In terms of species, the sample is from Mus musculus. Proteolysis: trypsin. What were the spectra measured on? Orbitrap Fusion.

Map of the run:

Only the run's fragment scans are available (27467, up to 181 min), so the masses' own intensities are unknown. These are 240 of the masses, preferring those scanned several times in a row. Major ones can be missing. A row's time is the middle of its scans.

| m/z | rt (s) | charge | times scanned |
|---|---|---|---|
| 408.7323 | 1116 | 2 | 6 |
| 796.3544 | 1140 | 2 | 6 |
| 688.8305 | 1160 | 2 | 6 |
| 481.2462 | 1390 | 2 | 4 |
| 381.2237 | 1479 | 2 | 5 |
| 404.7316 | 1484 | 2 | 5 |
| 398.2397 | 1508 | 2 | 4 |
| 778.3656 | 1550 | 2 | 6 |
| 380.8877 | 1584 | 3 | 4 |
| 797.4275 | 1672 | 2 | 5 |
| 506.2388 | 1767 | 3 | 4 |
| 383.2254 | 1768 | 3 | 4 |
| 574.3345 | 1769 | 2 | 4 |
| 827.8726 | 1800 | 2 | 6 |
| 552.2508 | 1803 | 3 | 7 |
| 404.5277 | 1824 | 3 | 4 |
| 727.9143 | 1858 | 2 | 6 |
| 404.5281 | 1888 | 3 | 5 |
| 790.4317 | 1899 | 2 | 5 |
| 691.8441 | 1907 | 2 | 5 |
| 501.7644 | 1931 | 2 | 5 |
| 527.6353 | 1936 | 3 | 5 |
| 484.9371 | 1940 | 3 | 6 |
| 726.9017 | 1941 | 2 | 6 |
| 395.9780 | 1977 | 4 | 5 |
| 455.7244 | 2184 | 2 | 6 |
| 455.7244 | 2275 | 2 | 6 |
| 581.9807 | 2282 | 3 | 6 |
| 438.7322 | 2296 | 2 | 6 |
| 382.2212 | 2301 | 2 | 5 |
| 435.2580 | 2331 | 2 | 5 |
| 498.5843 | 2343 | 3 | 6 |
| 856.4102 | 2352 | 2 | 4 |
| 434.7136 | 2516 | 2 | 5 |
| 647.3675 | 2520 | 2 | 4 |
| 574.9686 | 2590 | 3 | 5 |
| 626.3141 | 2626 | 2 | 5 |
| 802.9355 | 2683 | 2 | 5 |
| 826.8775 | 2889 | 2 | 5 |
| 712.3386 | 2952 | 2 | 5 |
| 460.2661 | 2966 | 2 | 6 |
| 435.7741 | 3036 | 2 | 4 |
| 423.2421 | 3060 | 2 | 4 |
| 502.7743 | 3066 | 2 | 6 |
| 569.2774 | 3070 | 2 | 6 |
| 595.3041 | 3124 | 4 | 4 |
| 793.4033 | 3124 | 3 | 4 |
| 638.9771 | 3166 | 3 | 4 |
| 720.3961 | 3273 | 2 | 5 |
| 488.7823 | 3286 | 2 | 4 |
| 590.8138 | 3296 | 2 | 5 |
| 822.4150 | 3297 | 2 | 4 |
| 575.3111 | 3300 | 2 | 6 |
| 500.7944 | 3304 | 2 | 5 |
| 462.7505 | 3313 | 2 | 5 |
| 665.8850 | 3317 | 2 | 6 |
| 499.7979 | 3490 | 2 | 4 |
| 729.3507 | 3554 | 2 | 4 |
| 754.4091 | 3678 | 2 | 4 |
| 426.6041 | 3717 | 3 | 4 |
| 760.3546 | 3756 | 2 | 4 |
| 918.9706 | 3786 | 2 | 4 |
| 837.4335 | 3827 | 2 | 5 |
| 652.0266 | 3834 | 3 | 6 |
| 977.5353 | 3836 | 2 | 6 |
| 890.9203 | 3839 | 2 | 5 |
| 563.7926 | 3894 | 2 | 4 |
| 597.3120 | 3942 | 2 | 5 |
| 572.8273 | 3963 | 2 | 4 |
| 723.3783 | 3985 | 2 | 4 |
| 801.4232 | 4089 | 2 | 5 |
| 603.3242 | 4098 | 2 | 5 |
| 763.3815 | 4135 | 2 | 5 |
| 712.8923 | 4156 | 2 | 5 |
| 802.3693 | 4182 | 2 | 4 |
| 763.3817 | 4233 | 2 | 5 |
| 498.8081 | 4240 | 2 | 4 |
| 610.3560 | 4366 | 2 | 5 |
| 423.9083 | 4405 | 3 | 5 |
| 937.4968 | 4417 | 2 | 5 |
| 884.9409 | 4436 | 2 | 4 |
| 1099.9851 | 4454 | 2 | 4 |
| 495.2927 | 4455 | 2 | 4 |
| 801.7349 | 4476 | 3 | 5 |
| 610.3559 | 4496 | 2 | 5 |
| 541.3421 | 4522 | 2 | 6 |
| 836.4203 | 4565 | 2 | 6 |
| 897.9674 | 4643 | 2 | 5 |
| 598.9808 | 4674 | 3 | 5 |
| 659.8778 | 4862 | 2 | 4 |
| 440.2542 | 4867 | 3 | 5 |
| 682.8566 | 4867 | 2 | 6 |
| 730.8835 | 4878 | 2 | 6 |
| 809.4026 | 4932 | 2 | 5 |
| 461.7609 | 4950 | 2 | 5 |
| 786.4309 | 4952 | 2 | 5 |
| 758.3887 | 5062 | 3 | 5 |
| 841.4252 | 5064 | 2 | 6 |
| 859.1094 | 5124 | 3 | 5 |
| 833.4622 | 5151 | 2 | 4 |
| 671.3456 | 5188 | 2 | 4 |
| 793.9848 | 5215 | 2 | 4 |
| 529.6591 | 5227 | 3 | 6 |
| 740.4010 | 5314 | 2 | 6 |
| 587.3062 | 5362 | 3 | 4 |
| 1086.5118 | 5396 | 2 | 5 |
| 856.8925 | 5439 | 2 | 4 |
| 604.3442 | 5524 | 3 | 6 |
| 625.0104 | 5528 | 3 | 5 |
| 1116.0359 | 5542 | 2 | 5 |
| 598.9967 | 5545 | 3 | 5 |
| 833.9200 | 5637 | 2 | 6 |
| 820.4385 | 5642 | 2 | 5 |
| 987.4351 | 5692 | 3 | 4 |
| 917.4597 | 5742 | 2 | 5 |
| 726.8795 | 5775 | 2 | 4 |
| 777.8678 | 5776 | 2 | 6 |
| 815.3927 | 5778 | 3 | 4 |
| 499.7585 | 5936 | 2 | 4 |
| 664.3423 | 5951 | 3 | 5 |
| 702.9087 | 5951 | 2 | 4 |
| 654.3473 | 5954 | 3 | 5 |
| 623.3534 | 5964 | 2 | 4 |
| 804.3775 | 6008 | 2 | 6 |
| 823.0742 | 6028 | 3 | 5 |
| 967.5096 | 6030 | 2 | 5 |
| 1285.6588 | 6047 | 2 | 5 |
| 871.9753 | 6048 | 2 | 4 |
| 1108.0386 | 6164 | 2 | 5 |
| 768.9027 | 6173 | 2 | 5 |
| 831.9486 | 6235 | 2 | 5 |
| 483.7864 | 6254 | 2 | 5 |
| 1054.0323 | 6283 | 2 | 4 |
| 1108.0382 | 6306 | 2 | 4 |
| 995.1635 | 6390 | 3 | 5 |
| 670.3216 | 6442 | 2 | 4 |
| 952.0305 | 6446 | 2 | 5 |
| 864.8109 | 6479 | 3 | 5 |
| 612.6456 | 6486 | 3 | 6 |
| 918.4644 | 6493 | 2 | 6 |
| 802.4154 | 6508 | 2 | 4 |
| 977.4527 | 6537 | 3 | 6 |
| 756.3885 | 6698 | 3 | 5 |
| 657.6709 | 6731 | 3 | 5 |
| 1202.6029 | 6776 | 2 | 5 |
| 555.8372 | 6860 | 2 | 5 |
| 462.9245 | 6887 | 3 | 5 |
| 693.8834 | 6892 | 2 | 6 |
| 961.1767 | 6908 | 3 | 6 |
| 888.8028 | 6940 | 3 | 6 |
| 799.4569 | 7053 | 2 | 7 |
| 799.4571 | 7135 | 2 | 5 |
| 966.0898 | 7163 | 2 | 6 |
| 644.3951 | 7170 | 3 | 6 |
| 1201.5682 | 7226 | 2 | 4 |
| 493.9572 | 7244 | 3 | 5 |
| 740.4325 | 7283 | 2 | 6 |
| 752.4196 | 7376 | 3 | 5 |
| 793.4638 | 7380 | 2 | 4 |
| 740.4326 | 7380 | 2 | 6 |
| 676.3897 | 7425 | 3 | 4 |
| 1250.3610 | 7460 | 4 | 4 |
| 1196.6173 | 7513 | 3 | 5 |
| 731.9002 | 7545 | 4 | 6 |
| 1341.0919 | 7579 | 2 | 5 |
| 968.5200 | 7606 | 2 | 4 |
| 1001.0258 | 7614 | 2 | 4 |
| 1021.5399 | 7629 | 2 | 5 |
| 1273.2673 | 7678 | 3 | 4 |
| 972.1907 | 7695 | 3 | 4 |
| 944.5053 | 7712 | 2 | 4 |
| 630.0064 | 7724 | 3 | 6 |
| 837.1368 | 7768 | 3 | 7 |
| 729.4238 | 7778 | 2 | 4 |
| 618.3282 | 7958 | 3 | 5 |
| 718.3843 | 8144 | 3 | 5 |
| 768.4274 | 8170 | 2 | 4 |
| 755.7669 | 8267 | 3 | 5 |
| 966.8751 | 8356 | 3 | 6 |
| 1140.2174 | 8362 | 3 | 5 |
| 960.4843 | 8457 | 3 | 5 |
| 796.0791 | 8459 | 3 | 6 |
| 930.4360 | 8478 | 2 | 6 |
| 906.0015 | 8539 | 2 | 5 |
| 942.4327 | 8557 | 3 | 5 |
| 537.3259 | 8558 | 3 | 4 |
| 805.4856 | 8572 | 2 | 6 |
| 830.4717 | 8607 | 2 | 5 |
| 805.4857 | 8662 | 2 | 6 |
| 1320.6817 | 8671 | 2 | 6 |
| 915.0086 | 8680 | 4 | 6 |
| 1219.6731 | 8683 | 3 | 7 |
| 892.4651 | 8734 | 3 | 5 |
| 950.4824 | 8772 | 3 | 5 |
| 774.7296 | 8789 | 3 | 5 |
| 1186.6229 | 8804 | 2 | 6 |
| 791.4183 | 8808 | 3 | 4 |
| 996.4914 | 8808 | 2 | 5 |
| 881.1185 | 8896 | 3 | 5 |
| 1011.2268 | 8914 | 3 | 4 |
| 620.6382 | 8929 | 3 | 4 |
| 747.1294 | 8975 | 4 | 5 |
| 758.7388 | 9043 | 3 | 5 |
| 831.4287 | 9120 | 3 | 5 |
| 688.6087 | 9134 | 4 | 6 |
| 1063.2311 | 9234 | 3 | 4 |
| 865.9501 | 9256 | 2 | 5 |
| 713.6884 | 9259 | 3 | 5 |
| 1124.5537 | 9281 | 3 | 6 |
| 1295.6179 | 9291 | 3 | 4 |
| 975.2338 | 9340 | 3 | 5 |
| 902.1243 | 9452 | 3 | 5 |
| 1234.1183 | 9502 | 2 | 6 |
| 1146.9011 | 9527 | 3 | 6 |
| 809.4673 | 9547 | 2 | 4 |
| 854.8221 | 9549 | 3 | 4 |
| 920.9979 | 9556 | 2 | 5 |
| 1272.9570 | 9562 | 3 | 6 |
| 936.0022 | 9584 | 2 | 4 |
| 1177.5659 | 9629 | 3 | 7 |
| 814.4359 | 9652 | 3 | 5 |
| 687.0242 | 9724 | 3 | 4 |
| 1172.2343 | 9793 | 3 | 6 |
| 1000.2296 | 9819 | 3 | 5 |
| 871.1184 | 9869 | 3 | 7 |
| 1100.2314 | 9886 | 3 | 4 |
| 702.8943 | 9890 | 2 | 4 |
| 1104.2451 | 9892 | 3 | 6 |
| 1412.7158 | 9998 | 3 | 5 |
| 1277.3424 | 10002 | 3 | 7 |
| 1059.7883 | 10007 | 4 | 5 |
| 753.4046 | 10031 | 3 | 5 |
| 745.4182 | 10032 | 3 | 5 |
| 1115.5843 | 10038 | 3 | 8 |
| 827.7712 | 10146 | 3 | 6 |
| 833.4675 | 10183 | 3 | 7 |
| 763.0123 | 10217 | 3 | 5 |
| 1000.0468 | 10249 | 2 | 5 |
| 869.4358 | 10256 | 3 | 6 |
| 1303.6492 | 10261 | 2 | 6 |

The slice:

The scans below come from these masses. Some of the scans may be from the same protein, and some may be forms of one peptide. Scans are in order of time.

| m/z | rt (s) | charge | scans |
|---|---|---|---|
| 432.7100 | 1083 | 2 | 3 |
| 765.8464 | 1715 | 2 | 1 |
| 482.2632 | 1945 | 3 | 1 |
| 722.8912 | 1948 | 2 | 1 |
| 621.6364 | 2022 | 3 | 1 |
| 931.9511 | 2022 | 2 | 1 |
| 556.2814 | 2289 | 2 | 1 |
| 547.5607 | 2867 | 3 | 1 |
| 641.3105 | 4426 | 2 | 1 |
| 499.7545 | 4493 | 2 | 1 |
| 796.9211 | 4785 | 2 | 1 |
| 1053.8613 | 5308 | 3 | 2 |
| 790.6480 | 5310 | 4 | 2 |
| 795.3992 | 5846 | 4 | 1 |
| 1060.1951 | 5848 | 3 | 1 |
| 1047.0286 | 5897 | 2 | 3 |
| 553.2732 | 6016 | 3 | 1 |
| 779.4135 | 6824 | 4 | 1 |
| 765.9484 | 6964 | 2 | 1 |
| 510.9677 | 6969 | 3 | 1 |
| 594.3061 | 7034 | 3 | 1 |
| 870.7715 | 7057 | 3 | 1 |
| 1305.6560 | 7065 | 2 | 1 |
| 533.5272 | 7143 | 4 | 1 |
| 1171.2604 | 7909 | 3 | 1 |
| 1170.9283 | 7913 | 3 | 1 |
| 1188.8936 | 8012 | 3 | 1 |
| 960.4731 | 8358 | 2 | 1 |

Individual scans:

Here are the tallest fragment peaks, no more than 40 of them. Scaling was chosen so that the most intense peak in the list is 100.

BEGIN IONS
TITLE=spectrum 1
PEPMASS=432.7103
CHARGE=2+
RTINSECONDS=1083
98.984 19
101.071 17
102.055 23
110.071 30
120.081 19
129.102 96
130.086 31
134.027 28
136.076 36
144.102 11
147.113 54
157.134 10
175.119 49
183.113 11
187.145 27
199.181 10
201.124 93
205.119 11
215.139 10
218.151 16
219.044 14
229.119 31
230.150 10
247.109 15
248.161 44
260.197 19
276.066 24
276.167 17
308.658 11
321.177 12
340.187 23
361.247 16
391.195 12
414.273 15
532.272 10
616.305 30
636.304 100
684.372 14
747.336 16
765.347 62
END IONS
Peak assignments:
Imm-E	102.055
y1-H2O+	129.102
y1-NH3+	130.086
y1+	147.113
IT-CO internal	187.145
a2+	201.124
IT internal	215.139
GC[+58.0055] internal	219.044
b2+	229.119
y2-H2O+	230.150
y2+	248.161
GGC[+58.0055] internal	276.066
y3+	361.247
y6+	636.304
y7-H2O+	747.336
y7+	765.347
ID: VEGGC[+58.0055]ITK (90%)

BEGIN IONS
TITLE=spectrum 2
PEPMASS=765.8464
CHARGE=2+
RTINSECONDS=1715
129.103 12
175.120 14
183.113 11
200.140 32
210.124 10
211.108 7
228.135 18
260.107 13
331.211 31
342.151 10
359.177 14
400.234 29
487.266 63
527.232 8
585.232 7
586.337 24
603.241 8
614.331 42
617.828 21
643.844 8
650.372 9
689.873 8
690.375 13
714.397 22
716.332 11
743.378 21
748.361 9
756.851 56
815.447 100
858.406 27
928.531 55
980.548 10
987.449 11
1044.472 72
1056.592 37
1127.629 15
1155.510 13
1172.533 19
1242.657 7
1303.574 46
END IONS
Peak assignments:
y1+	175.120
a2+	200.140
b2-H2O+	210.124
b2-NH3+	211.108
b2+	228.135
MQ internal	260.107
y3+	331.211
b3-NH3+	342.151
b3+	359.177
b5-NH3+	527.232
y6+	614.331
y7+	743.378
p-H2O++	756.851
y8+	858.406
y9+	987.449
y10+	1044.472
y11-NH3+	1155.510
y11+	1172.533
y12+	1303.574
ID: QVMQGEDEPADGVR (99%)

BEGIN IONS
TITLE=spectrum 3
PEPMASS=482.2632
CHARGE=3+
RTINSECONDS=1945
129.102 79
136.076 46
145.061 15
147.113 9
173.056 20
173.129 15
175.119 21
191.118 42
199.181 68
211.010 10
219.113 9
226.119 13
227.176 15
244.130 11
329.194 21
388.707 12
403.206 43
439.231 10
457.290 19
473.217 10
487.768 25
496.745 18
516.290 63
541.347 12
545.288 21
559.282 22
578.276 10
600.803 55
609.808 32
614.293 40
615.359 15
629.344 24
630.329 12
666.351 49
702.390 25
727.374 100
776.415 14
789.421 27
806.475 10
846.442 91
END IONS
Peak assignments:
GS internal	145.061
y1+	175.119
a2+	199.181
b2+	227.176
DK internal	244.130
y3+	403.206
y9++	487.768
y4+	516.290
y10++	545.288
y11-H2O++	600.803
y11++	609.808
y5+	615.359
y12++	666.351
y6+	702.390
y7+	789.421
y8+	846.442
ID: LLEDKGSSVLNNR (99%)

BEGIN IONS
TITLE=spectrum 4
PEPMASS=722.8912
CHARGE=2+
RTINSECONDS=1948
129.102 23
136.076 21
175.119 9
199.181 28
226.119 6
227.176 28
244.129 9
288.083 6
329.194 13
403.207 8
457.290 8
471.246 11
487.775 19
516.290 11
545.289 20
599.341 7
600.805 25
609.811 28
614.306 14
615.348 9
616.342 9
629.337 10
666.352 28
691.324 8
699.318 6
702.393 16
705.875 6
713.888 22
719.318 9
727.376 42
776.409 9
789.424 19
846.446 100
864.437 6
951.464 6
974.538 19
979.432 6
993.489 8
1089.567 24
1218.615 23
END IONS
Same neutral mass as scan 3, in a different charge state and at about the same time. Recurring here: that scan's y4+, y6+, y7+, y8+, y9++, y10++, y11++ and y12++.
Peak assignments:
y1+	175.119
a2+	199.181
b2+	227.176
DK internal	244.129
y3+	403.207
b4+	471.246
y9++	487.775
y4+	516.290
y10++	545.289
b5+	599.341
y11-H2O++	600.805
y11++	609.811
y12++	666.352
y6+	702.393
p-H2O++	713.888
y7+	789.424
y8+	846.446
y9+	974.538
y10+	1089.567
y11+	1218.615
ID: LLEDKGSSVLNNR (99%)

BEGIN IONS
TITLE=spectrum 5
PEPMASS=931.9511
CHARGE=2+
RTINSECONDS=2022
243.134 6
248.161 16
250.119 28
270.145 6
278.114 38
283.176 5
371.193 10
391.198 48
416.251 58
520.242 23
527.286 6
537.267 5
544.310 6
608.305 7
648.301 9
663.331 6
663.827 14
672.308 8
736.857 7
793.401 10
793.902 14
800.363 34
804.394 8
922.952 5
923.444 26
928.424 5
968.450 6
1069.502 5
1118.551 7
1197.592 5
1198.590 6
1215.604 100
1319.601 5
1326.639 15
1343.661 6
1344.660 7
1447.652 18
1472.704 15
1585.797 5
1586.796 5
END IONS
Peak assignments:
LE internal	243.134
y2+	248.161
a2+	250.119
PAT internal	270.145
b2+	278.114
PGK internal	283.176
LEQ internal	371.193
b3+	391.198
y4+	416.251
b4+	520.242
y5-NH3+	527.286
y5+	544.310
y11++	608.305
b5+	648.301
y12-H2O++	663.331
y12-NH3++	663.827
PGKEC[+58.0055]V internal	672.308
y13++	736.857
y14++	793.401
y14++ M+1	793.902
y7+	804.394
p-H2O++	922.952
p-NH3++	923.444
y10+	1118.551
y11-H2O+	1197.592
y11-NH3+	1198.590
y11+	1215.604
b11+	1319.601
y12-NH3+	1326.639
y12+	1343.661
y12+ M+1	1344.660
b12+	1447.652
y13+	1472.704
y14+	1585.797
y14+ M+1	1586.796
ID: NYLEQPGKEC[+58.0055]VQPATK (90%)

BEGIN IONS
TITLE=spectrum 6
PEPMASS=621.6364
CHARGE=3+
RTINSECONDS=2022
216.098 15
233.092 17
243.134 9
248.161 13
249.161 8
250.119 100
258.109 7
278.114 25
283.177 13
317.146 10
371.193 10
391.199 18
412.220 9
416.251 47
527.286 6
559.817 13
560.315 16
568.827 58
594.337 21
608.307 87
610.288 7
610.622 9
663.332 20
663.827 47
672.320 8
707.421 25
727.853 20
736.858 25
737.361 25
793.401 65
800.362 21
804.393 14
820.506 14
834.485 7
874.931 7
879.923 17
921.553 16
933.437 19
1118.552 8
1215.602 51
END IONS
The same neutral mass as scan 5, in a different charge state and at about the same time. Shared peaks include scan 5's y2+, y4+, y7+, y10+, y11+, y11++, y13++ and y14++.
Peak assignments:
LE internal	243.134
y2+	248.161
a2+	250.119
EQ internal	258.109
b2+	278.114
PGK internal	283.177
LEQ internal	371.193
b3+	391.199
PGKE internal	412.220
y4+	416.251
y5-NH3+	527.286
y11++	608.307
y12-H2O++	663.332
y12-NH3++	663.827
y13-H2O++	727.853
y13++	736.858
y13++ M+1	737.361
y14++	793.401
y7+	804.393
y15++	874.931
y8+	933.437
y10+	1118.552
y11+	1215.602
ID: NYLEQPGKEC[+58.0055]VQPATK (90%)

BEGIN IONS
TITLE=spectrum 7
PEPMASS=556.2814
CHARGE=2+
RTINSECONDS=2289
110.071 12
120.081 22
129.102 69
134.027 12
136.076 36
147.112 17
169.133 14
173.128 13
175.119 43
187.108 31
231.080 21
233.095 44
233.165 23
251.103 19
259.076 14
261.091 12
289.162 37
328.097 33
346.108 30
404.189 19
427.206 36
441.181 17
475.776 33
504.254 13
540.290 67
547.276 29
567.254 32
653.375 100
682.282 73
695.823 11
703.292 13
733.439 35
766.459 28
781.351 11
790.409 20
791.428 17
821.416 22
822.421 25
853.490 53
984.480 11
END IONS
Peak assignments:
Imm-H	110.071
a1+	134.027
y1+	175.119
a2+	231.080
b2+	259.076
b3-H2O+	328.097
b3+	346.108
y3+	427.206
b4-H2O+	441.181
y8++	475.776
y4+	540.290
p-H2O++	547.276
y5+	653.375
y6+	766.459
b7+	822.421
y7+	853.490
ID: C[+58.0055]PSIILHDR (90%)
Probably co-isolated: IFQKGESPVDYDGGR/3 at m/z 556.61, with y3+ 289.162, y4+ 404.189, y5+ 567.254, y6+ 682.282, y7+ 781.351, b7+ 790.409

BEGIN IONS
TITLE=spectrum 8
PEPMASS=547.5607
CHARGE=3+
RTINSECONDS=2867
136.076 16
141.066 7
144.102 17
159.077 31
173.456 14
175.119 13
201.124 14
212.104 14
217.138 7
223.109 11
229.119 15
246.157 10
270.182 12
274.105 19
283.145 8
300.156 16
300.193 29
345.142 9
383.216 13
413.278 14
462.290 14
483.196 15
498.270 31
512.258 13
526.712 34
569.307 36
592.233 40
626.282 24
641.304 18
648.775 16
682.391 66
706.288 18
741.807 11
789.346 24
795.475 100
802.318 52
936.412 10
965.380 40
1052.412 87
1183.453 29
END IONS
Peak assignments:
Imm-Y	136.076
b2-H2O+	141.066
b2+	159.077
y1+	175.119
DL-CO internal	201.124
b3-H2O+	212.104
DL internal	229.119
y2+	246.157
SAD internal	274.105
ADL internal	300.156
b4+	345.142
y3+	383.216
y7++	483.196
y4+	512.258
y8++	526.712
y9++	592.233
y5+	641.304
y10++	648.775
y11++	706.288
y12++	741.807
y6+	802.318
y7+	965.380
y8+	1052.412
y9+	1183.453
ID: ASADLMSYC[+58.0055]EEHAR (90%)

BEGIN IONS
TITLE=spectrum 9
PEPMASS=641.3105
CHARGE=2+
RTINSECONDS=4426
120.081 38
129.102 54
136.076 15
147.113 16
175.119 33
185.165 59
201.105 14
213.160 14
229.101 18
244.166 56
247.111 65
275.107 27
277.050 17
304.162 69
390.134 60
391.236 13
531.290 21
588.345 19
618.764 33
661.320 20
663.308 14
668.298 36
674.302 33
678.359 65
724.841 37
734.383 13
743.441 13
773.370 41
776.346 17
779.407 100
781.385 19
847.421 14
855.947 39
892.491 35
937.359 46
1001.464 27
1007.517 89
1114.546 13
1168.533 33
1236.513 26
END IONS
Peak assignments:
Imm-F	120.081
y1+	175.119
a2+	247.111
b2+	275.107
C[+58.0055]D internal	277.050
b3+	390.134
y4+	531.290
y5+	678.359
y6+	779.407
y7+	892.491
y8+	1007.517
y9+	1168.533
ID: LC[+58.0055]DLTFEQVR (90%)

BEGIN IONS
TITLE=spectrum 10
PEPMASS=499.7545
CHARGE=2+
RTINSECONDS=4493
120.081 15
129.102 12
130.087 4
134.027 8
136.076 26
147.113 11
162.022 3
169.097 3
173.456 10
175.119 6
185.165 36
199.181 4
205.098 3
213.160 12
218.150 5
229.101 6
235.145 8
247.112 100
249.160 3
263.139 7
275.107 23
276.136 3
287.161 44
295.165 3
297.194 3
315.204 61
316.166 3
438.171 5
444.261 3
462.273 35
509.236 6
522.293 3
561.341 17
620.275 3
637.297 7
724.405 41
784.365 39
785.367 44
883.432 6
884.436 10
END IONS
Peak assignments:
Imm-F	120.081
y1-H2O+	129.102
y1-NH3+	130.087
a1+	134.027
Imm-Y	136.076
y1+	147.113
PA internal	169.097
y2+	218.150
YV-CO internal	235.145
a2+	247.112
YV internal	263.139
b2+	275.107
y3-H2O+	297.194
y3+	315.204
FPA internal	316.166
b3+	438.171
y4-H2O+	444.261
y4+	462.273
y5+	561.341
y6+	724.405
ID: C[+58.0055]LYVFPAK (90%)

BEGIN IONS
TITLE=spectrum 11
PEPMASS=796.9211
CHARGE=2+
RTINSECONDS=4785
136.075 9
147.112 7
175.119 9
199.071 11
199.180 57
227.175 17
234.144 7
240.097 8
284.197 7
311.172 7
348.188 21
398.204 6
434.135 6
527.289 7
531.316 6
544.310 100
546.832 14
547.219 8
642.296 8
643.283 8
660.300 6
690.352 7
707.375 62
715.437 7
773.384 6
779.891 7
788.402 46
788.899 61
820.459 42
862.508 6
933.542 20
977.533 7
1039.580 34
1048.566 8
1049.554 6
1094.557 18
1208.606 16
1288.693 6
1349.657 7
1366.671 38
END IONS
Peak assignments:
Imm-Y	136.075
y1+	147.112
a2+	199.180
b2+	227.175
y2+	234.144
b3+	284.197
PVN internal	311.172
y3+	348.188
PVNS internal	398.204
GTNC[+58.0055] internal	434.135
y5-NH3+	527.289
y5+	544.310
b6-H2O+	642.296
b6-NH3+	643.283
b6+	660.300
y6-NH3+	690.352
y6+	707.375
b7+	773.384
p-NH3++	788.402
p-NH3++ M+1	788.899
y7+	820.459
y8+	933.542
y9+	1094.557
y10+	1208.606
y12+	1366.671
ID: LIGTNC[+58.0055]IIYPVNSK (90%)

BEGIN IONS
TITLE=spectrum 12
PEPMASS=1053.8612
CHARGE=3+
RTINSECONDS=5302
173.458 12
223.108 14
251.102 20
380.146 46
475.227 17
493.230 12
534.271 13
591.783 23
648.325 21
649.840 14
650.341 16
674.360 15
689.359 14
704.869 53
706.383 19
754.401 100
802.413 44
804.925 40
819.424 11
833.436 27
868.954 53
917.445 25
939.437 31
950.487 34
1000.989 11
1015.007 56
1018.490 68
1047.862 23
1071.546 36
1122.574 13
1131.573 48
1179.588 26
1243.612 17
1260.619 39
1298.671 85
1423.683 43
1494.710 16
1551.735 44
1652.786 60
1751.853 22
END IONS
Peak assignments:
b8++	534.271
b9++	591.783
b10++	648.325
y8+	674.360
b11++	704.869
b12++	754.401
y9+	802.413
b13++	804.925
b14++	833.436
b15++	868.954
y10+	917.445
b7+	939.437
b16++	950.487
b17++	1015.007
y11+	1018.490
p-H2O+++	1047.862
b18++	1071.546
y12+	1131.573
b20++	1179.588
b21++	1243.612
y13+	1260.619
y14+	1423.683
y15+	1494.710
y16+	1551.735
y17+	1652.786
y18+	1751.853
ID: C[+58.0055]LREEIHKDLLVTGAYEITDQSGGAGGLR (90%)

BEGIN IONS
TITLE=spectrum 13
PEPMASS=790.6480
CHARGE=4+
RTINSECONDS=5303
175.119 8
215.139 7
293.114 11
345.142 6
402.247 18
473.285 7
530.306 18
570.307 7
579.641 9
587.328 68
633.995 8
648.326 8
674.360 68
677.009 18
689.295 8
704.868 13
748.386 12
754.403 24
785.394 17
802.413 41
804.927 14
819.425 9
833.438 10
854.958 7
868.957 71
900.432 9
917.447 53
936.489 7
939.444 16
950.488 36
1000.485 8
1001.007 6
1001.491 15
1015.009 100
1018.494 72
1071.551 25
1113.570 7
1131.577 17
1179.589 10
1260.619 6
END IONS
Same neutral mass as scan 12, in a different charge state and at about the same time. Shared peaks include scan 12's b18++, b20++, y8+, y9+, y10+, y11+, y12+ and y13+.
Peak assignments:
y1+	175.119
IT internal	215.139
YE internal	293.114
TDQ internal	345.142
y4+	402.247
y5+	473.285
y6+	530.306
y7-NH3+	570.307
b15+++	579.641
y7+	587.328
b16+++	633.995
b10++	648.326
y8+	674.360
b17+++	677.009
b5+	689.295
b11++	704.868
b19+++	748.386
b12++	754.403
y9-NH3+	785.394
y9+	802.413
b13++	804.927
b14++	833.438
b15++	868.957
y10+	917.447
b7+	939.444
b16++	950.488
y11-H2O+	1000.485
b17++	1015.009
y11+	1018.494
b18++	1071.551
y12-H2O+	1113.570
y12+	1131.577
b20++	1179.589
y13+	1260.619
ID: C[+58.0055]LREEIHKDLLVTGAYEITDQSGGAGGLR (90%)

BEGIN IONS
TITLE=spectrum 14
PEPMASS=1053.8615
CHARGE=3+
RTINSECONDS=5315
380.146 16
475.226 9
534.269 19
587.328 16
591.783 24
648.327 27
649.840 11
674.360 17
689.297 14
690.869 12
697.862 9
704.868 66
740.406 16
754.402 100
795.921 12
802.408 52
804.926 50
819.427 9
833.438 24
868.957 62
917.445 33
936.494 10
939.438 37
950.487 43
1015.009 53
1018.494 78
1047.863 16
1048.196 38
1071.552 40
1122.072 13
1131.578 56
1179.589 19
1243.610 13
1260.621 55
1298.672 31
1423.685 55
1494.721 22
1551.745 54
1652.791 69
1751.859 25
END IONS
Same neutral mass as scan 13, in a different charge state and at about the same time. The peaks in common include that scan's b18++, b20++, y7+, y8+, y10+, y11+, y12+ and y13+.
Peak assignments:
b8++	534.269
y7+	587.328
b9++	591.783
b10++	648.327
y8+	674.360
b5+	689.297
b11++	704.868
b12++	754.402
b13-H2O++	795.921
b13++	804.926
b14++	833.438
b15++	868.957
y10+	917.445
b7+	939.438
b16++	950.487
b17++	1015.009
y11+	1018.494
p-H2O+++	1047.863
p-NH3+++	1048.196
b18++	1071.552
b19++	1122.072
y12+	1131.578
b20++	1179.589
b21++	1243.610
y13+	1260.621
y14+	1423.685
y15+	1494.721
y16+	1551.745
y17+	1652.791
y18+	1751.859
ID: C[+58.0055]LREEIHKDLLVTGAYEITDQSGGAGGLR (90%)

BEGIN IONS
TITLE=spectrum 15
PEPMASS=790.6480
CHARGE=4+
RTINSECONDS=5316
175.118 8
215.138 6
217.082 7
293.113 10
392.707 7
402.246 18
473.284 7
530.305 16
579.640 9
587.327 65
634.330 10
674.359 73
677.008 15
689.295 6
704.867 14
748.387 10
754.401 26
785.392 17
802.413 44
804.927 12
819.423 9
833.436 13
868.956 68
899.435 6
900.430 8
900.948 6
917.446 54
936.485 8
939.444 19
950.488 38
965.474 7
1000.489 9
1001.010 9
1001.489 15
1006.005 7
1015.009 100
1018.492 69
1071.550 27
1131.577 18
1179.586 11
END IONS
Same precursor as scan 13 and at about the same time. The peaks in common include scan 13's y5+, y6+, y7+, y8+, y9+, y10+, y11+ and y12+.
Peak assignments:
y1+	175.118
IT internal	215.138
TD internal	217.082
YE internal	293.113
y9-H2O++	392.707
y4+	402.246
y5+	473.284
y6+	530.305
b15+++	579.640
y7+	587.327
y8+	674.359
b17+++	677.008
b5+	689.295
b11++	704.867
b19+++	748.387
b12++	754.401
y9-NH3+	785.392
y9+	802.413
b13++	804.927
b14++	833.436
b15++	868.956
y10-H2O+	899.435
y10+	917.446
b7+	939.444
b16++	950.488
y11-H2O+	1000.489
b17-H2O++	1006.005
b17++	1015.009
y11+	1018.492
b18++	1071.550
y12+	1131.577
b20++	1179.586
ID: C[+58.0055]LREEIHKDLLVTGAYEITDQSGGAGGLR (90%)

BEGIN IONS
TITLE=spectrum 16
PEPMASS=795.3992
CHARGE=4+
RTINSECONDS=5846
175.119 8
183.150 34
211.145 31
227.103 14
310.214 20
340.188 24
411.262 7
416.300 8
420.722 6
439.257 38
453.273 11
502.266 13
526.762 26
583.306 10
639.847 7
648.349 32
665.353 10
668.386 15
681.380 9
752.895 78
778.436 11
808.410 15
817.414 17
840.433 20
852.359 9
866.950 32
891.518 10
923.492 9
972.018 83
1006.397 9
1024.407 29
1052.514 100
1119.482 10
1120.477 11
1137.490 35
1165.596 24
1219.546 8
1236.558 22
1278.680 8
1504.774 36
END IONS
Peak assignments:
y1+	175.119
PI-CO internal	183.150
PI internal	211.145
EP internal	227.103
IVP internal	310.214
PEI internal	340.188
y3+	416.300
y7++	420.722
PIVE internal	439.257
PEIL internal	453.273
y13+++	502.266
y9++	526.762
y10++	583.306
y11++	639.847
y17+++	648.349
PIVEPE internal	665.353
y5+	668.386
y13++	752.895
y14-H2O++	808.410
y14++	817.414
y7+	840.433
b7+	852.359
y15++	866.950
y16++	923.492
y17++	972.018
b9-H2O+	1006.397
b9+	1024.407
y9+	1052.514
b10-H2O+	1119.482
b10-H2O+ M+1	1120.477
b10+	1137.490
y10+	1165.596
b11+	1236.558
y11+	1278.680
y13+	1504.774
ID: YASIC[+58.0055]QQN[+0.9840]GIVPIVEPEILPDGDHDLKR (80%)

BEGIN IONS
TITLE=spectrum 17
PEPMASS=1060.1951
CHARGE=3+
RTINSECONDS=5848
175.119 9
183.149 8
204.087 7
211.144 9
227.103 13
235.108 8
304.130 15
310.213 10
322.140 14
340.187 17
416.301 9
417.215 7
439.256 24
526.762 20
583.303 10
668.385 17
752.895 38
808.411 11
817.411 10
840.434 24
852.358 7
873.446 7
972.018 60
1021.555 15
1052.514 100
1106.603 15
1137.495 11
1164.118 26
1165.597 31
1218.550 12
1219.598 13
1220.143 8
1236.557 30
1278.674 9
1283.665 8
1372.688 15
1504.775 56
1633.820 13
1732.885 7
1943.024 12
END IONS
Peak assignments:
y1+	175.119
PI-CO internal	183.149
PI internal	211.144
EP internal	227.103
b2+	235.108
b3-H2O+	304.130
IVP internal	310.213
b3+	322.140
PEI internal	340.187
y3+	416.301
b4-H2O+	417.215
PIVE internal	439.256
y9++	526.762
y10++	583.303
y5+	668.385
y13++	752.895
y14-H2O++	808.411
y14++	817.411
y7+	840.434
b7+	852.358
y17++	972.018
y18++	1021.555
y9+	1052.514
y20++	1106.603
b10+	1137.495
y21++	1164.118
y10+	1165.597
b11-H2O+	1218.550
b11+	1236.557
y11+	1278.674
y23-NH3++	1283.665
y24++	1372.688
y13+	1504.775
y14+	1633.820
y15+	1732.885
y17+	1943.024
ID: YASIC[+58.0055]QQN[+0.9840]GIVPIVEPEILPDGDHDLKR (90%)

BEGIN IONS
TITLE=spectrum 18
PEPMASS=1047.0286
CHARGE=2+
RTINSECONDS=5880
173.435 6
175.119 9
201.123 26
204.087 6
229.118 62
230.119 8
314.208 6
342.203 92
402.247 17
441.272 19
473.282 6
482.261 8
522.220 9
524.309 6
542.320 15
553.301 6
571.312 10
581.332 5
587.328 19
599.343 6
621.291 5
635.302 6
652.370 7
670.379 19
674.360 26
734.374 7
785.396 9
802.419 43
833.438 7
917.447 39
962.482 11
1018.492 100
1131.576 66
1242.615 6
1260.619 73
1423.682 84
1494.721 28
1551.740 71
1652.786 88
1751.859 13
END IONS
Compared with scan 12, the neutral mass is about 1066.52 Da lighter. Recurring here: that scan's y11+, y12+, y13+, y14+, y15+, y16+, y17+ and y18+.
Peak assignments:
y1+	175.119
a2+	201.123
b2+	229.118
TGA internal	230.119
a3+	314.208
b3+	342.203
y4+	402.247
b4+	441.272
y5+	473.282
b5-H2O+	524.309
b5+	542.320
b6-H2O+	581.332
y7+	587.328
b6+	599.343
b7-H2O+	652.370
b7+	670.379
y8+	674.360
y9-NH3+	785.396
y9+	802.419
b8+	833.438
y10+	917.447
b9+	962.482
y11+	1018.492
y12+	1131.576
y13-H2O+	1242.615
y13+	1260.619
y14+	1423.682
y15+	1494.721
y16+	1551.740
y17+	1652.786
y18+	1751.859
ID: DLLVTGAYEITDQSGGAGGLR (99%)

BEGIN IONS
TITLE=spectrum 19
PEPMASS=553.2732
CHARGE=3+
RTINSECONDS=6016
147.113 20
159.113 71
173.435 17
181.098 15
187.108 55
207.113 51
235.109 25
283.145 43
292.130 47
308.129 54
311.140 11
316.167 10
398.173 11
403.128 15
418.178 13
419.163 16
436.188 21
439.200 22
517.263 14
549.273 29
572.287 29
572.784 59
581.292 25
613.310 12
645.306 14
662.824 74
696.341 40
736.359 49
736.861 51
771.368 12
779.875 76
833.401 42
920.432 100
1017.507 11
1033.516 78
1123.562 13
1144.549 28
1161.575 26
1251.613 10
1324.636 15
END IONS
Peak assignments:
y1+	147.113
a2+	159.113
b2+	187.108
SF-CO internal	207.113
SF internal	235.109
FY-CO internal	283.145
YQ internal	292.130
y2+	308.129
FY internal	311.140
b3-H2O+	316.167
SFY internal	398.173
y3-H2O+	418.178
y3-NH3+	419.163
y3+	436.188
FYQ internal	439.200
y8++	517.263
y4+	549.273
y9-H2O++	572.287
y9-NH3++	572.784
y9++	581.292
y10++	662.824
y5+	696.341
y11++	736.359
y11++ M+1	736.861
y12-NH3++	771.368
y12++	779.875
y6+	833.401
y7+	920.432
y8+	1033.516
y9-NH3+	1144.549
y9+	1161.575
y10+	1324.636
ID: VSFYQLSHFLQC[+58.0055]K (90%)

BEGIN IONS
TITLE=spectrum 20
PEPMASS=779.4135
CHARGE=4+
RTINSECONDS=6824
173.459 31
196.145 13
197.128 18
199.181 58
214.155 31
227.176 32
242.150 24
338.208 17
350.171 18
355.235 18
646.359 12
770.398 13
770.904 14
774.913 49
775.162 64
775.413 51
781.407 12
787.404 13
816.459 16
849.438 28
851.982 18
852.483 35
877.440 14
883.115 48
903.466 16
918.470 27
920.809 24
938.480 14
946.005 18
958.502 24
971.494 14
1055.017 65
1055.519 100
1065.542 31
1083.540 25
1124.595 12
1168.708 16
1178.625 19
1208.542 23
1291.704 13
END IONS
Peak assignments:
LL-CO internal	199.181
a2+	214.155
LL internal	227.176
b2+	242.150
b3-NH3+	338.208
b3+	355.235
y10++	646.359
p-H2O++++	774.913
p-NH3++++	775.162
p-NH3++++ M+1	775.413
y6+	781.407
y20+++	787.404
y22+++	849.438
y23+++	883.115
b17-H2O++	903.466
y7+	918.470
y24+++	920.809
y16++	938.480
y25+++	958.502
y8+	1065.542
y9+	1178.625
y10+	1291.704
ID: QLLLTADDRVNPC[+58.0055]IGGVILFHETLYQK (90%)

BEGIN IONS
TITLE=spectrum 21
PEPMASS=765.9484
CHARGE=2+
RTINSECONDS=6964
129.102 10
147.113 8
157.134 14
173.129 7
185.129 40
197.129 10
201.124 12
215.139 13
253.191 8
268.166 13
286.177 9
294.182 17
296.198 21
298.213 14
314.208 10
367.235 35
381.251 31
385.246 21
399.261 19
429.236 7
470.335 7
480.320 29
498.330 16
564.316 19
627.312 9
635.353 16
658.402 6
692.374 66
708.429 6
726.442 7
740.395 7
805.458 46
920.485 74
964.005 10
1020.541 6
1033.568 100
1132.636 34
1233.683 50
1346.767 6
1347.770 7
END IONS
Peak assignments:
y1-H2O+	129.102
y1+	147.113
a2+	157.134
TV-CO internal	173.129
b2+	185.129
IT-H2O internal	197.129
TV internal	201.124
IT internal	215.139
AIT-H2O internal	268.166
AIT internal	286.177
y2+	294.182
ITV-H2O internal	296.198
b3+	298.213
ITV internal	314.208
b4-H2O+	381.251
AITV internal	385.246
b4+	399.261
TVLD internal	429.236
a5+	470.335
b5-H2O+	480.320
b5+	498.330
y5+	564.316
y6+	635.353
y7+	692.374
b7-H2O+	708.429
b7+	726.442
y8+	805.458
y9+	920.485
y10+	1033.568
y11+	1132.636
y12+	1233.683
y13+	1346.767
y13+ M+1	1347.770
ID: LAITVLDIGAGNVFK (99%)

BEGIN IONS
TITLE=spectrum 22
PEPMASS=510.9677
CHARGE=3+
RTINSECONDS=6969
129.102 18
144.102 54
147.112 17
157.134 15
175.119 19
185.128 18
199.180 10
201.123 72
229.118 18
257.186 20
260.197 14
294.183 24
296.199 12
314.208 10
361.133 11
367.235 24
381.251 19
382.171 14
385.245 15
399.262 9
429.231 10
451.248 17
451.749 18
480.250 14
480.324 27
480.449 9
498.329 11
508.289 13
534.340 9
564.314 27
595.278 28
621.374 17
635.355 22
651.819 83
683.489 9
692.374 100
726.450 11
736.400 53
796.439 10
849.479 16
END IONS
The same neutral mass as scan 21, in a different charge state and at about the same time. The peaks in common include scan 21's b4+, b5+, b7+, y1+, y2+, y5+, y6+ and y7+.
Peak assignments:
y1-H2O+	129.102
y1+	147.112
a2+	157.134
b2+	185.128
y2+	294.183
ITV-H2O internal	296.199
ITV internal	314.208
b4-H2O+	381.251
AITV internal	385.245
b4+	399.262
TVLD internal	429.231
y9-H2O++	451.749
b5-H2O+	480.324
b5+	498.329
y10-H2O++	508.289
y5+	564.314
y6+	635.355
y7+	692.374
b7+	726.450
ID: LAITVLDIGAGNVFK (99%)

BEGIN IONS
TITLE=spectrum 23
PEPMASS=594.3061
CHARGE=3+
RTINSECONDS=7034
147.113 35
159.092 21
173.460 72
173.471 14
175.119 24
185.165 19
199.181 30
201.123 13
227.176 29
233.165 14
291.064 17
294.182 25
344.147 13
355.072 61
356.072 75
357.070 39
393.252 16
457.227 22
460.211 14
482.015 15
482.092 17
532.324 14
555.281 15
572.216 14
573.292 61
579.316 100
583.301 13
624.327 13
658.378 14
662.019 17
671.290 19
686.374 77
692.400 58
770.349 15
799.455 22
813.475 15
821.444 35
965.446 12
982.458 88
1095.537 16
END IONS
Peak assignments:
y1+	147.113
II-CO internal	199.181
II internal	227.176
C[+58.0055]E internal	291.064
y2+	294.182
DDI internal	344.147
y3+	393.252
DDII internal	457.227
b4+	460.211
b5-H2O+	555.281
b5+	573.292
y5+	579.316
a6+	658.378
b6+	686.374
y6+	692.400
b7+	799.455
y7+	821.444
y8+	982.458
y9+	1095.537
ID: TKDDIIIC[+58.0055]EIGEVFK (90%)

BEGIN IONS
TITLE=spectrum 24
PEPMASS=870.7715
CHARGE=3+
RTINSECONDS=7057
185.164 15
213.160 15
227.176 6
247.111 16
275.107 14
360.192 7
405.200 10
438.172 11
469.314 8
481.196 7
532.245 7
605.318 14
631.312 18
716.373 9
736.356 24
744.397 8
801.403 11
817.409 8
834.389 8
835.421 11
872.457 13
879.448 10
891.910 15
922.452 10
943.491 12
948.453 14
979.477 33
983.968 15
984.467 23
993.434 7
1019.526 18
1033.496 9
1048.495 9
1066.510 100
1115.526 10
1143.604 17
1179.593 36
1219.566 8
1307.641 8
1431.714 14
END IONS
Peak assignments:
a2+	185.164
b2+	213.160
LL internal	227.176
y3+	405.200
y5+	605.318
b6+	631.312
y6+	736.356
b7+	744.397
y7-H2O+	817.409
y7+	835.421
b8+	872.457
y8+	922.452
b9+	943.491
y9+	979.477
y10-H2O+	1048.495
y10+	1066.510
y11+	1179.593
b14+	1431.714
ID: IVC[+58.0055]SGLLQASSSNLISGSVMSIEEK (90%)

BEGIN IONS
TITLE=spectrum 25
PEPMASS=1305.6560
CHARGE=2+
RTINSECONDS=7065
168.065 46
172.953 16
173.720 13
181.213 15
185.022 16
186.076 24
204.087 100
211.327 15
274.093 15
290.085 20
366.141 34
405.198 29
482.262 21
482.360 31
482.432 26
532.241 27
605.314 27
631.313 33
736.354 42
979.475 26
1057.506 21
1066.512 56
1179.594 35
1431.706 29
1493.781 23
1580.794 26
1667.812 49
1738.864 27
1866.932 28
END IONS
Same neutral mass as scan 24, at another charge and at about the same time. The peaks in common include that scan's b6+, b14+, y3+, y5+, y6+, y9+, y10+ and y11+.
Peak assignments:
y3+	405.198
y5+	605.314
b6+	631.313
y6+	736.354
y9+	979.475
y10+	1066.512
y11+	1179.594
b14+	1431.706
y14+	1493.781
y15+	1580.794
y16+	1667.812
y17+	1738.864
y18+	1866.932
ID: IVC[+58.0055]SGLLQASSSNLISGSVMSIEEK (90%)

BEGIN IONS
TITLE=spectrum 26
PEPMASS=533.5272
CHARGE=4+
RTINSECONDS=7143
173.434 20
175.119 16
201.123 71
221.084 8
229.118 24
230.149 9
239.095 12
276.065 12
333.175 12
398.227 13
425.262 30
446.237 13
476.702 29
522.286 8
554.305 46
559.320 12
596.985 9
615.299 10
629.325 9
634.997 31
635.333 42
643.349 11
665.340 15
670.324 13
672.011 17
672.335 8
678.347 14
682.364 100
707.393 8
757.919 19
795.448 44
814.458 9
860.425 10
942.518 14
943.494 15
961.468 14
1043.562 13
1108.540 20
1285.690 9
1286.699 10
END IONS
Peak assignments:
y1+	175.119
a2+	201.123
b2+	229.118
TK internal	230.149
GGC[+58.0055] internal	276.065
y5-NH3++	333.175
y6++	398.227
y3+	425.262
y8++	522.286
y4+	554.305
y14+++	596.985
b16+++	615.299
y16+++	634.997
y16+++ M+1	635.333
y10++	643.349
y5-NH3+	665.340
y5+	682.364
y11++	707.393
y12++	757.919
y6+	795.448
y13++	814.458
y7+	942.518
y8+	1043.562
y10+	1285.690
y10+ M+1	1286.699
ID: VEGGC[+58.0055]ITKLETFIQEHLR (90%)

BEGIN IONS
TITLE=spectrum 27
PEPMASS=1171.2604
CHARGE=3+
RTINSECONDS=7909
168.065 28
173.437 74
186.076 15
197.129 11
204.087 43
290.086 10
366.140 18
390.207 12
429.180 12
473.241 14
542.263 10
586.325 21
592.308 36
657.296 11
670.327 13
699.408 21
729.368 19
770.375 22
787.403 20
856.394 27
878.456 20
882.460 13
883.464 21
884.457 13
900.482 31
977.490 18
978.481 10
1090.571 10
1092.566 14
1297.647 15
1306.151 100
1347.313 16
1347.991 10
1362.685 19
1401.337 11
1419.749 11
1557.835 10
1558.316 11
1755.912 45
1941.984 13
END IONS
Peak assignments:
PV internal	197.129
FEL internal	390.207
LPC[+58.0055]G internal	429.180
PVFE internal	473.241
PC[+58.0055]GII internal	542.263
PVFEL internal	586.325
y5+	592.308
b6-NH3+	657.296
PC[+58.0055]GIIQ internal	670.327
PVFELL internal	699.408
y6+	729.368
b7-NH3+	770.375
b7+	787.403
y16++	878.456
b8-H2O+	882.460
b8-NH3+	883.464
b8-NH3+ M+1	884.457
b8+	900.482
y8+	977.490
y8+ M+1	978.481
y9+	1090.571
y24-NH3++	1297.647
y24++	1306.151
y25++	1362.685
p++	1755.912
y18+	1941.984
ID: NSPVFELLPC[+58.0055]GIIQGEPGAQAQLITFHPSFNK selected as M+1 (90%)

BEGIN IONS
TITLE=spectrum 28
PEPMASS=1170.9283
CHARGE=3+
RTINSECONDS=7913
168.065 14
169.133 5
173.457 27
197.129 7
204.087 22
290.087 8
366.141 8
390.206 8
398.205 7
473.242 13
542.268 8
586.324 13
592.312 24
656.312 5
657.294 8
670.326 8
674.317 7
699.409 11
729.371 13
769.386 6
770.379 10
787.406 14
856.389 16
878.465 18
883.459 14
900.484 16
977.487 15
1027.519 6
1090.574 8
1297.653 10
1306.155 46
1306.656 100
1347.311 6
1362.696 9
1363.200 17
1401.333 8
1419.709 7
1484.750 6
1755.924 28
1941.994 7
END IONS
Peak assignments:
PV-CO internal	169.133
PV internal	197.129
FEL internal	390.206
b4+	398.205
PVFE internal	473.242
PC[+58.0055]GII internal	542.268
PVFEL internal	586.324
y5+	592.312
b6-H2O+	656.312
b6-NH3+	657.294
PC[+58.0055]GIIQ internal	670.326
b6+	674.317
PVFELL internal	699.409
y6+	729.371
b7-H2O+	769.386
b7-NH3+	770.379
b7+	787.406
y16++	878.465
b8-NH3+	883.459
b8+	900.484
y8+	977.487
y9+	1090.574
y24-NH3++	1297.653
y24++	1306.155
y24++ M+1	1306.656
y25++	1362.696
y25++ M+1	1363.200
y18+	1941.994
ID: NSPVFELLPC[+58.0055]GIIQGEPGAQAQLITFHPSFNK (90%)

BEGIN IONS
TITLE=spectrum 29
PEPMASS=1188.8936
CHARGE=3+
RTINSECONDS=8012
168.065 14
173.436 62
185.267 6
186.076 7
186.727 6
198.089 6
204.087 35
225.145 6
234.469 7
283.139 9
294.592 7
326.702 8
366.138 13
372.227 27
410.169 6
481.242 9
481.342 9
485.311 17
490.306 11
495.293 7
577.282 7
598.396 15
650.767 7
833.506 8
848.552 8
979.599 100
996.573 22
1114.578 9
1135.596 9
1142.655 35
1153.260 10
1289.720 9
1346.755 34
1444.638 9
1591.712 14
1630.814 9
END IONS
Peak assignments:
PGQ internal	283.139
y4+	372.227
FFD internal	410.169
y5+	485.311
y10++	490.306
PGQVL internal	495.293
y6+	598.396
y10+	979.599
y11+	1142.655
y12+	1289.720
y13+	1346.755
b13+	1444.638
b14+	1591.712
ID: LYDVC[+58.0055]PHVSDSGLFFDDSYGFYPGQVLIGPAK (90%)

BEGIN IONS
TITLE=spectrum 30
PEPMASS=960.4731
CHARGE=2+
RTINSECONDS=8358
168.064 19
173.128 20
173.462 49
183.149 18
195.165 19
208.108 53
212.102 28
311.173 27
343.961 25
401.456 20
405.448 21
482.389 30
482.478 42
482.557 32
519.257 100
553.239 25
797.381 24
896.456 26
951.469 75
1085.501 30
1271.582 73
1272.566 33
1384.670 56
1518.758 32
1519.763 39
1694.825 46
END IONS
Peak assignments:
b2-H2O+	208.108
PN internal	212.102
PNV internal	311.173
b5-NH3+	519.257
y6+	797.381
y7+	896.456
p-H2O++	951.469
y10+	1271.582
y10+ M+1	1272.566
y11+	1384.670
y14+	1694.825
ID: QPPNVILTC[+58.0055]VFWDMAK (90%)

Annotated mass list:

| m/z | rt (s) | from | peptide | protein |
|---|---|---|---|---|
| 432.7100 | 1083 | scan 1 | VEGGC[+58.0055]ITK | Cd151 |
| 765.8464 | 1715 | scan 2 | QVMQGEDEPADGVR | Adgrg3 |
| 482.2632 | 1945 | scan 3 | LLEDKGSSVLNNR | Adgrg3 |
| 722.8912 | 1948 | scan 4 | LLEDKGSSVLNNR | Adgrg3 |
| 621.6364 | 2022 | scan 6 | NYLEQPGKEC[+58.0055]VQPATK | Atp2a2 |
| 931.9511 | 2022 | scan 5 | NYLEQPGKEC[+58.0055]VQPATK | Atp2a2 |
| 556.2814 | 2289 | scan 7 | C[+58.0055]PSIILHDR | Pcyox1 |
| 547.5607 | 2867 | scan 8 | ASADLMSYC[+58.0055]EEHAR | Gng12 |
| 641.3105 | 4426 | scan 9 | LC[+58.0055]DLTFEQVR | Gde1 |
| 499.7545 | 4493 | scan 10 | C[+58.0055]LYVFPAK | Ube2o |
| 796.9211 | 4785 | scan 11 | LIGTNC[+58.0055]IIYPVNSK | Ube2o |
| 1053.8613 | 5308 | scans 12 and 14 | C[+58.0055]LREEIHKDLLVTGAYEITDQSGGAGGLR | Tmed10 |
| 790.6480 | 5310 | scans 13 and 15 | C[+58.0055]LREEIHKDLLVTGAYEITDQSGGAGGLR | Tmed10 |
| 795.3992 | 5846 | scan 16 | YASIC[+58.0055]QQN[+0.9840]GIVPIVEPEILPDGDHDLKR (uncertain) | Aldoa (or a close relative), if the peptide is right |
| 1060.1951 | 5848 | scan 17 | YASIC[+58.0055]QQN[+0.9840]GIVPIVEPEILPDGDHDLKR | Aldoa (or a close relative) |
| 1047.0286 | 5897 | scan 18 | DLLVTGAYEITDQSGGAGGLR | Tmed10 |
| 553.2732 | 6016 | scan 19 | VSFYQLSHFLQC[+58.0055]K | Atp2a2 |
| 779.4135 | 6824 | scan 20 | QLLLTADDRVNPC[+58.0055]IGGVILFHETLYQK | Aldoa |
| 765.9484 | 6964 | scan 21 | LAITVLDIGAGNVFK | Adgrg3 |
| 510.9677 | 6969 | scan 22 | LAITVLDIGAGNVFK | Adgrg3 |
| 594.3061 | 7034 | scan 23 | TKDDIIIC[+58.0055]EIGEVFK | Samm50 |
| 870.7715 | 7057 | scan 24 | IVC[+58.0055]SGLLQASSSNLISGSVMSIEEK | Pcyox1 |
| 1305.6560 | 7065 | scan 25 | IVC[+58.0055]SGLLQASSSNLISGSVMSIEEK | Pcyox1 |
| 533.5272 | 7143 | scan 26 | VEGGC[+58.0055]ITKLETFIQEHLR | Cd151 |
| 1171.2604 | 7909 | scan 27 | NSPVFELLPC[+58.0055]GIIQGEPGAQAQLITFHPSFNK selected as M+1 | Aaas |
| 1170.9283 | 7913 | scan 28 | NSPVFELLPC[+58.0055]GIIQGEPGAQAQLITFHPSFNK | Aaas |
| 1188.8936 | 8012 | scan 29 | LYDVC[+58.0055]PHVSDSGLFFDDSYGFYPGQVLIGPAK | Ube2o |
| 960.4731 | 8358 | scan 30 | QPPNVILTC[+58.0055]VFWDMAK | Adgrg3 |

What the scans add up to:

- Scans 1 and 26: 2 peptides of CD151 antigen (Cd151, O35566). These scans cover residues 204-221 of its 253 residues.
- Scans 2, 3, 4, 21, 22 and 30: 4 peptides of Adhesion G protein-coupled receptor G3 (Adgrg3, Q8R0T6). These scans cover residues 117-130, 148-162, 166-178 and 205-220 of its 542 residues.
- Scans 5, 6 and 19: 2 peptides of Sarcoplasmic/endoplasmic reticulum calcium ATPase 2 (Atp2a2, O55143). These scans cover residues 864-876 and 989-1004 of its 1044 residues.
- Scans 7, 24 and 25: 2 peptides of Prenylcysteine oxidase 1 (Pcyox1, Q9CQF9). These scans cover residues 256-280 and 445-453 of its 505 residues.
- Scans 10, 11 and 29: 3 peptides of (E3-independent) E2 ubiquitin-conjugating enzyme UBE2O (Ube2o, Q6ZPJ3). These scans cover residues 172-185, 235-266 and 348-355 of its 1288 residues.
- Scans 12, 13, 14, 15 and 18: 2 peptides of Transmembrane emp24 domain-containing protein 10 (Tmed10, Q9D1D4). These scans cover residues 43-71 of its 219 residues.
- Scans 17 and 20: 2 peptides of Fructose-bisphosphate aldolase A (Aldoa, P05064). These scans cover residues 61-87 and 174-201 of its 364 residues. 1 of the peptides could also come from a close relative. Scan 16 may belong here too.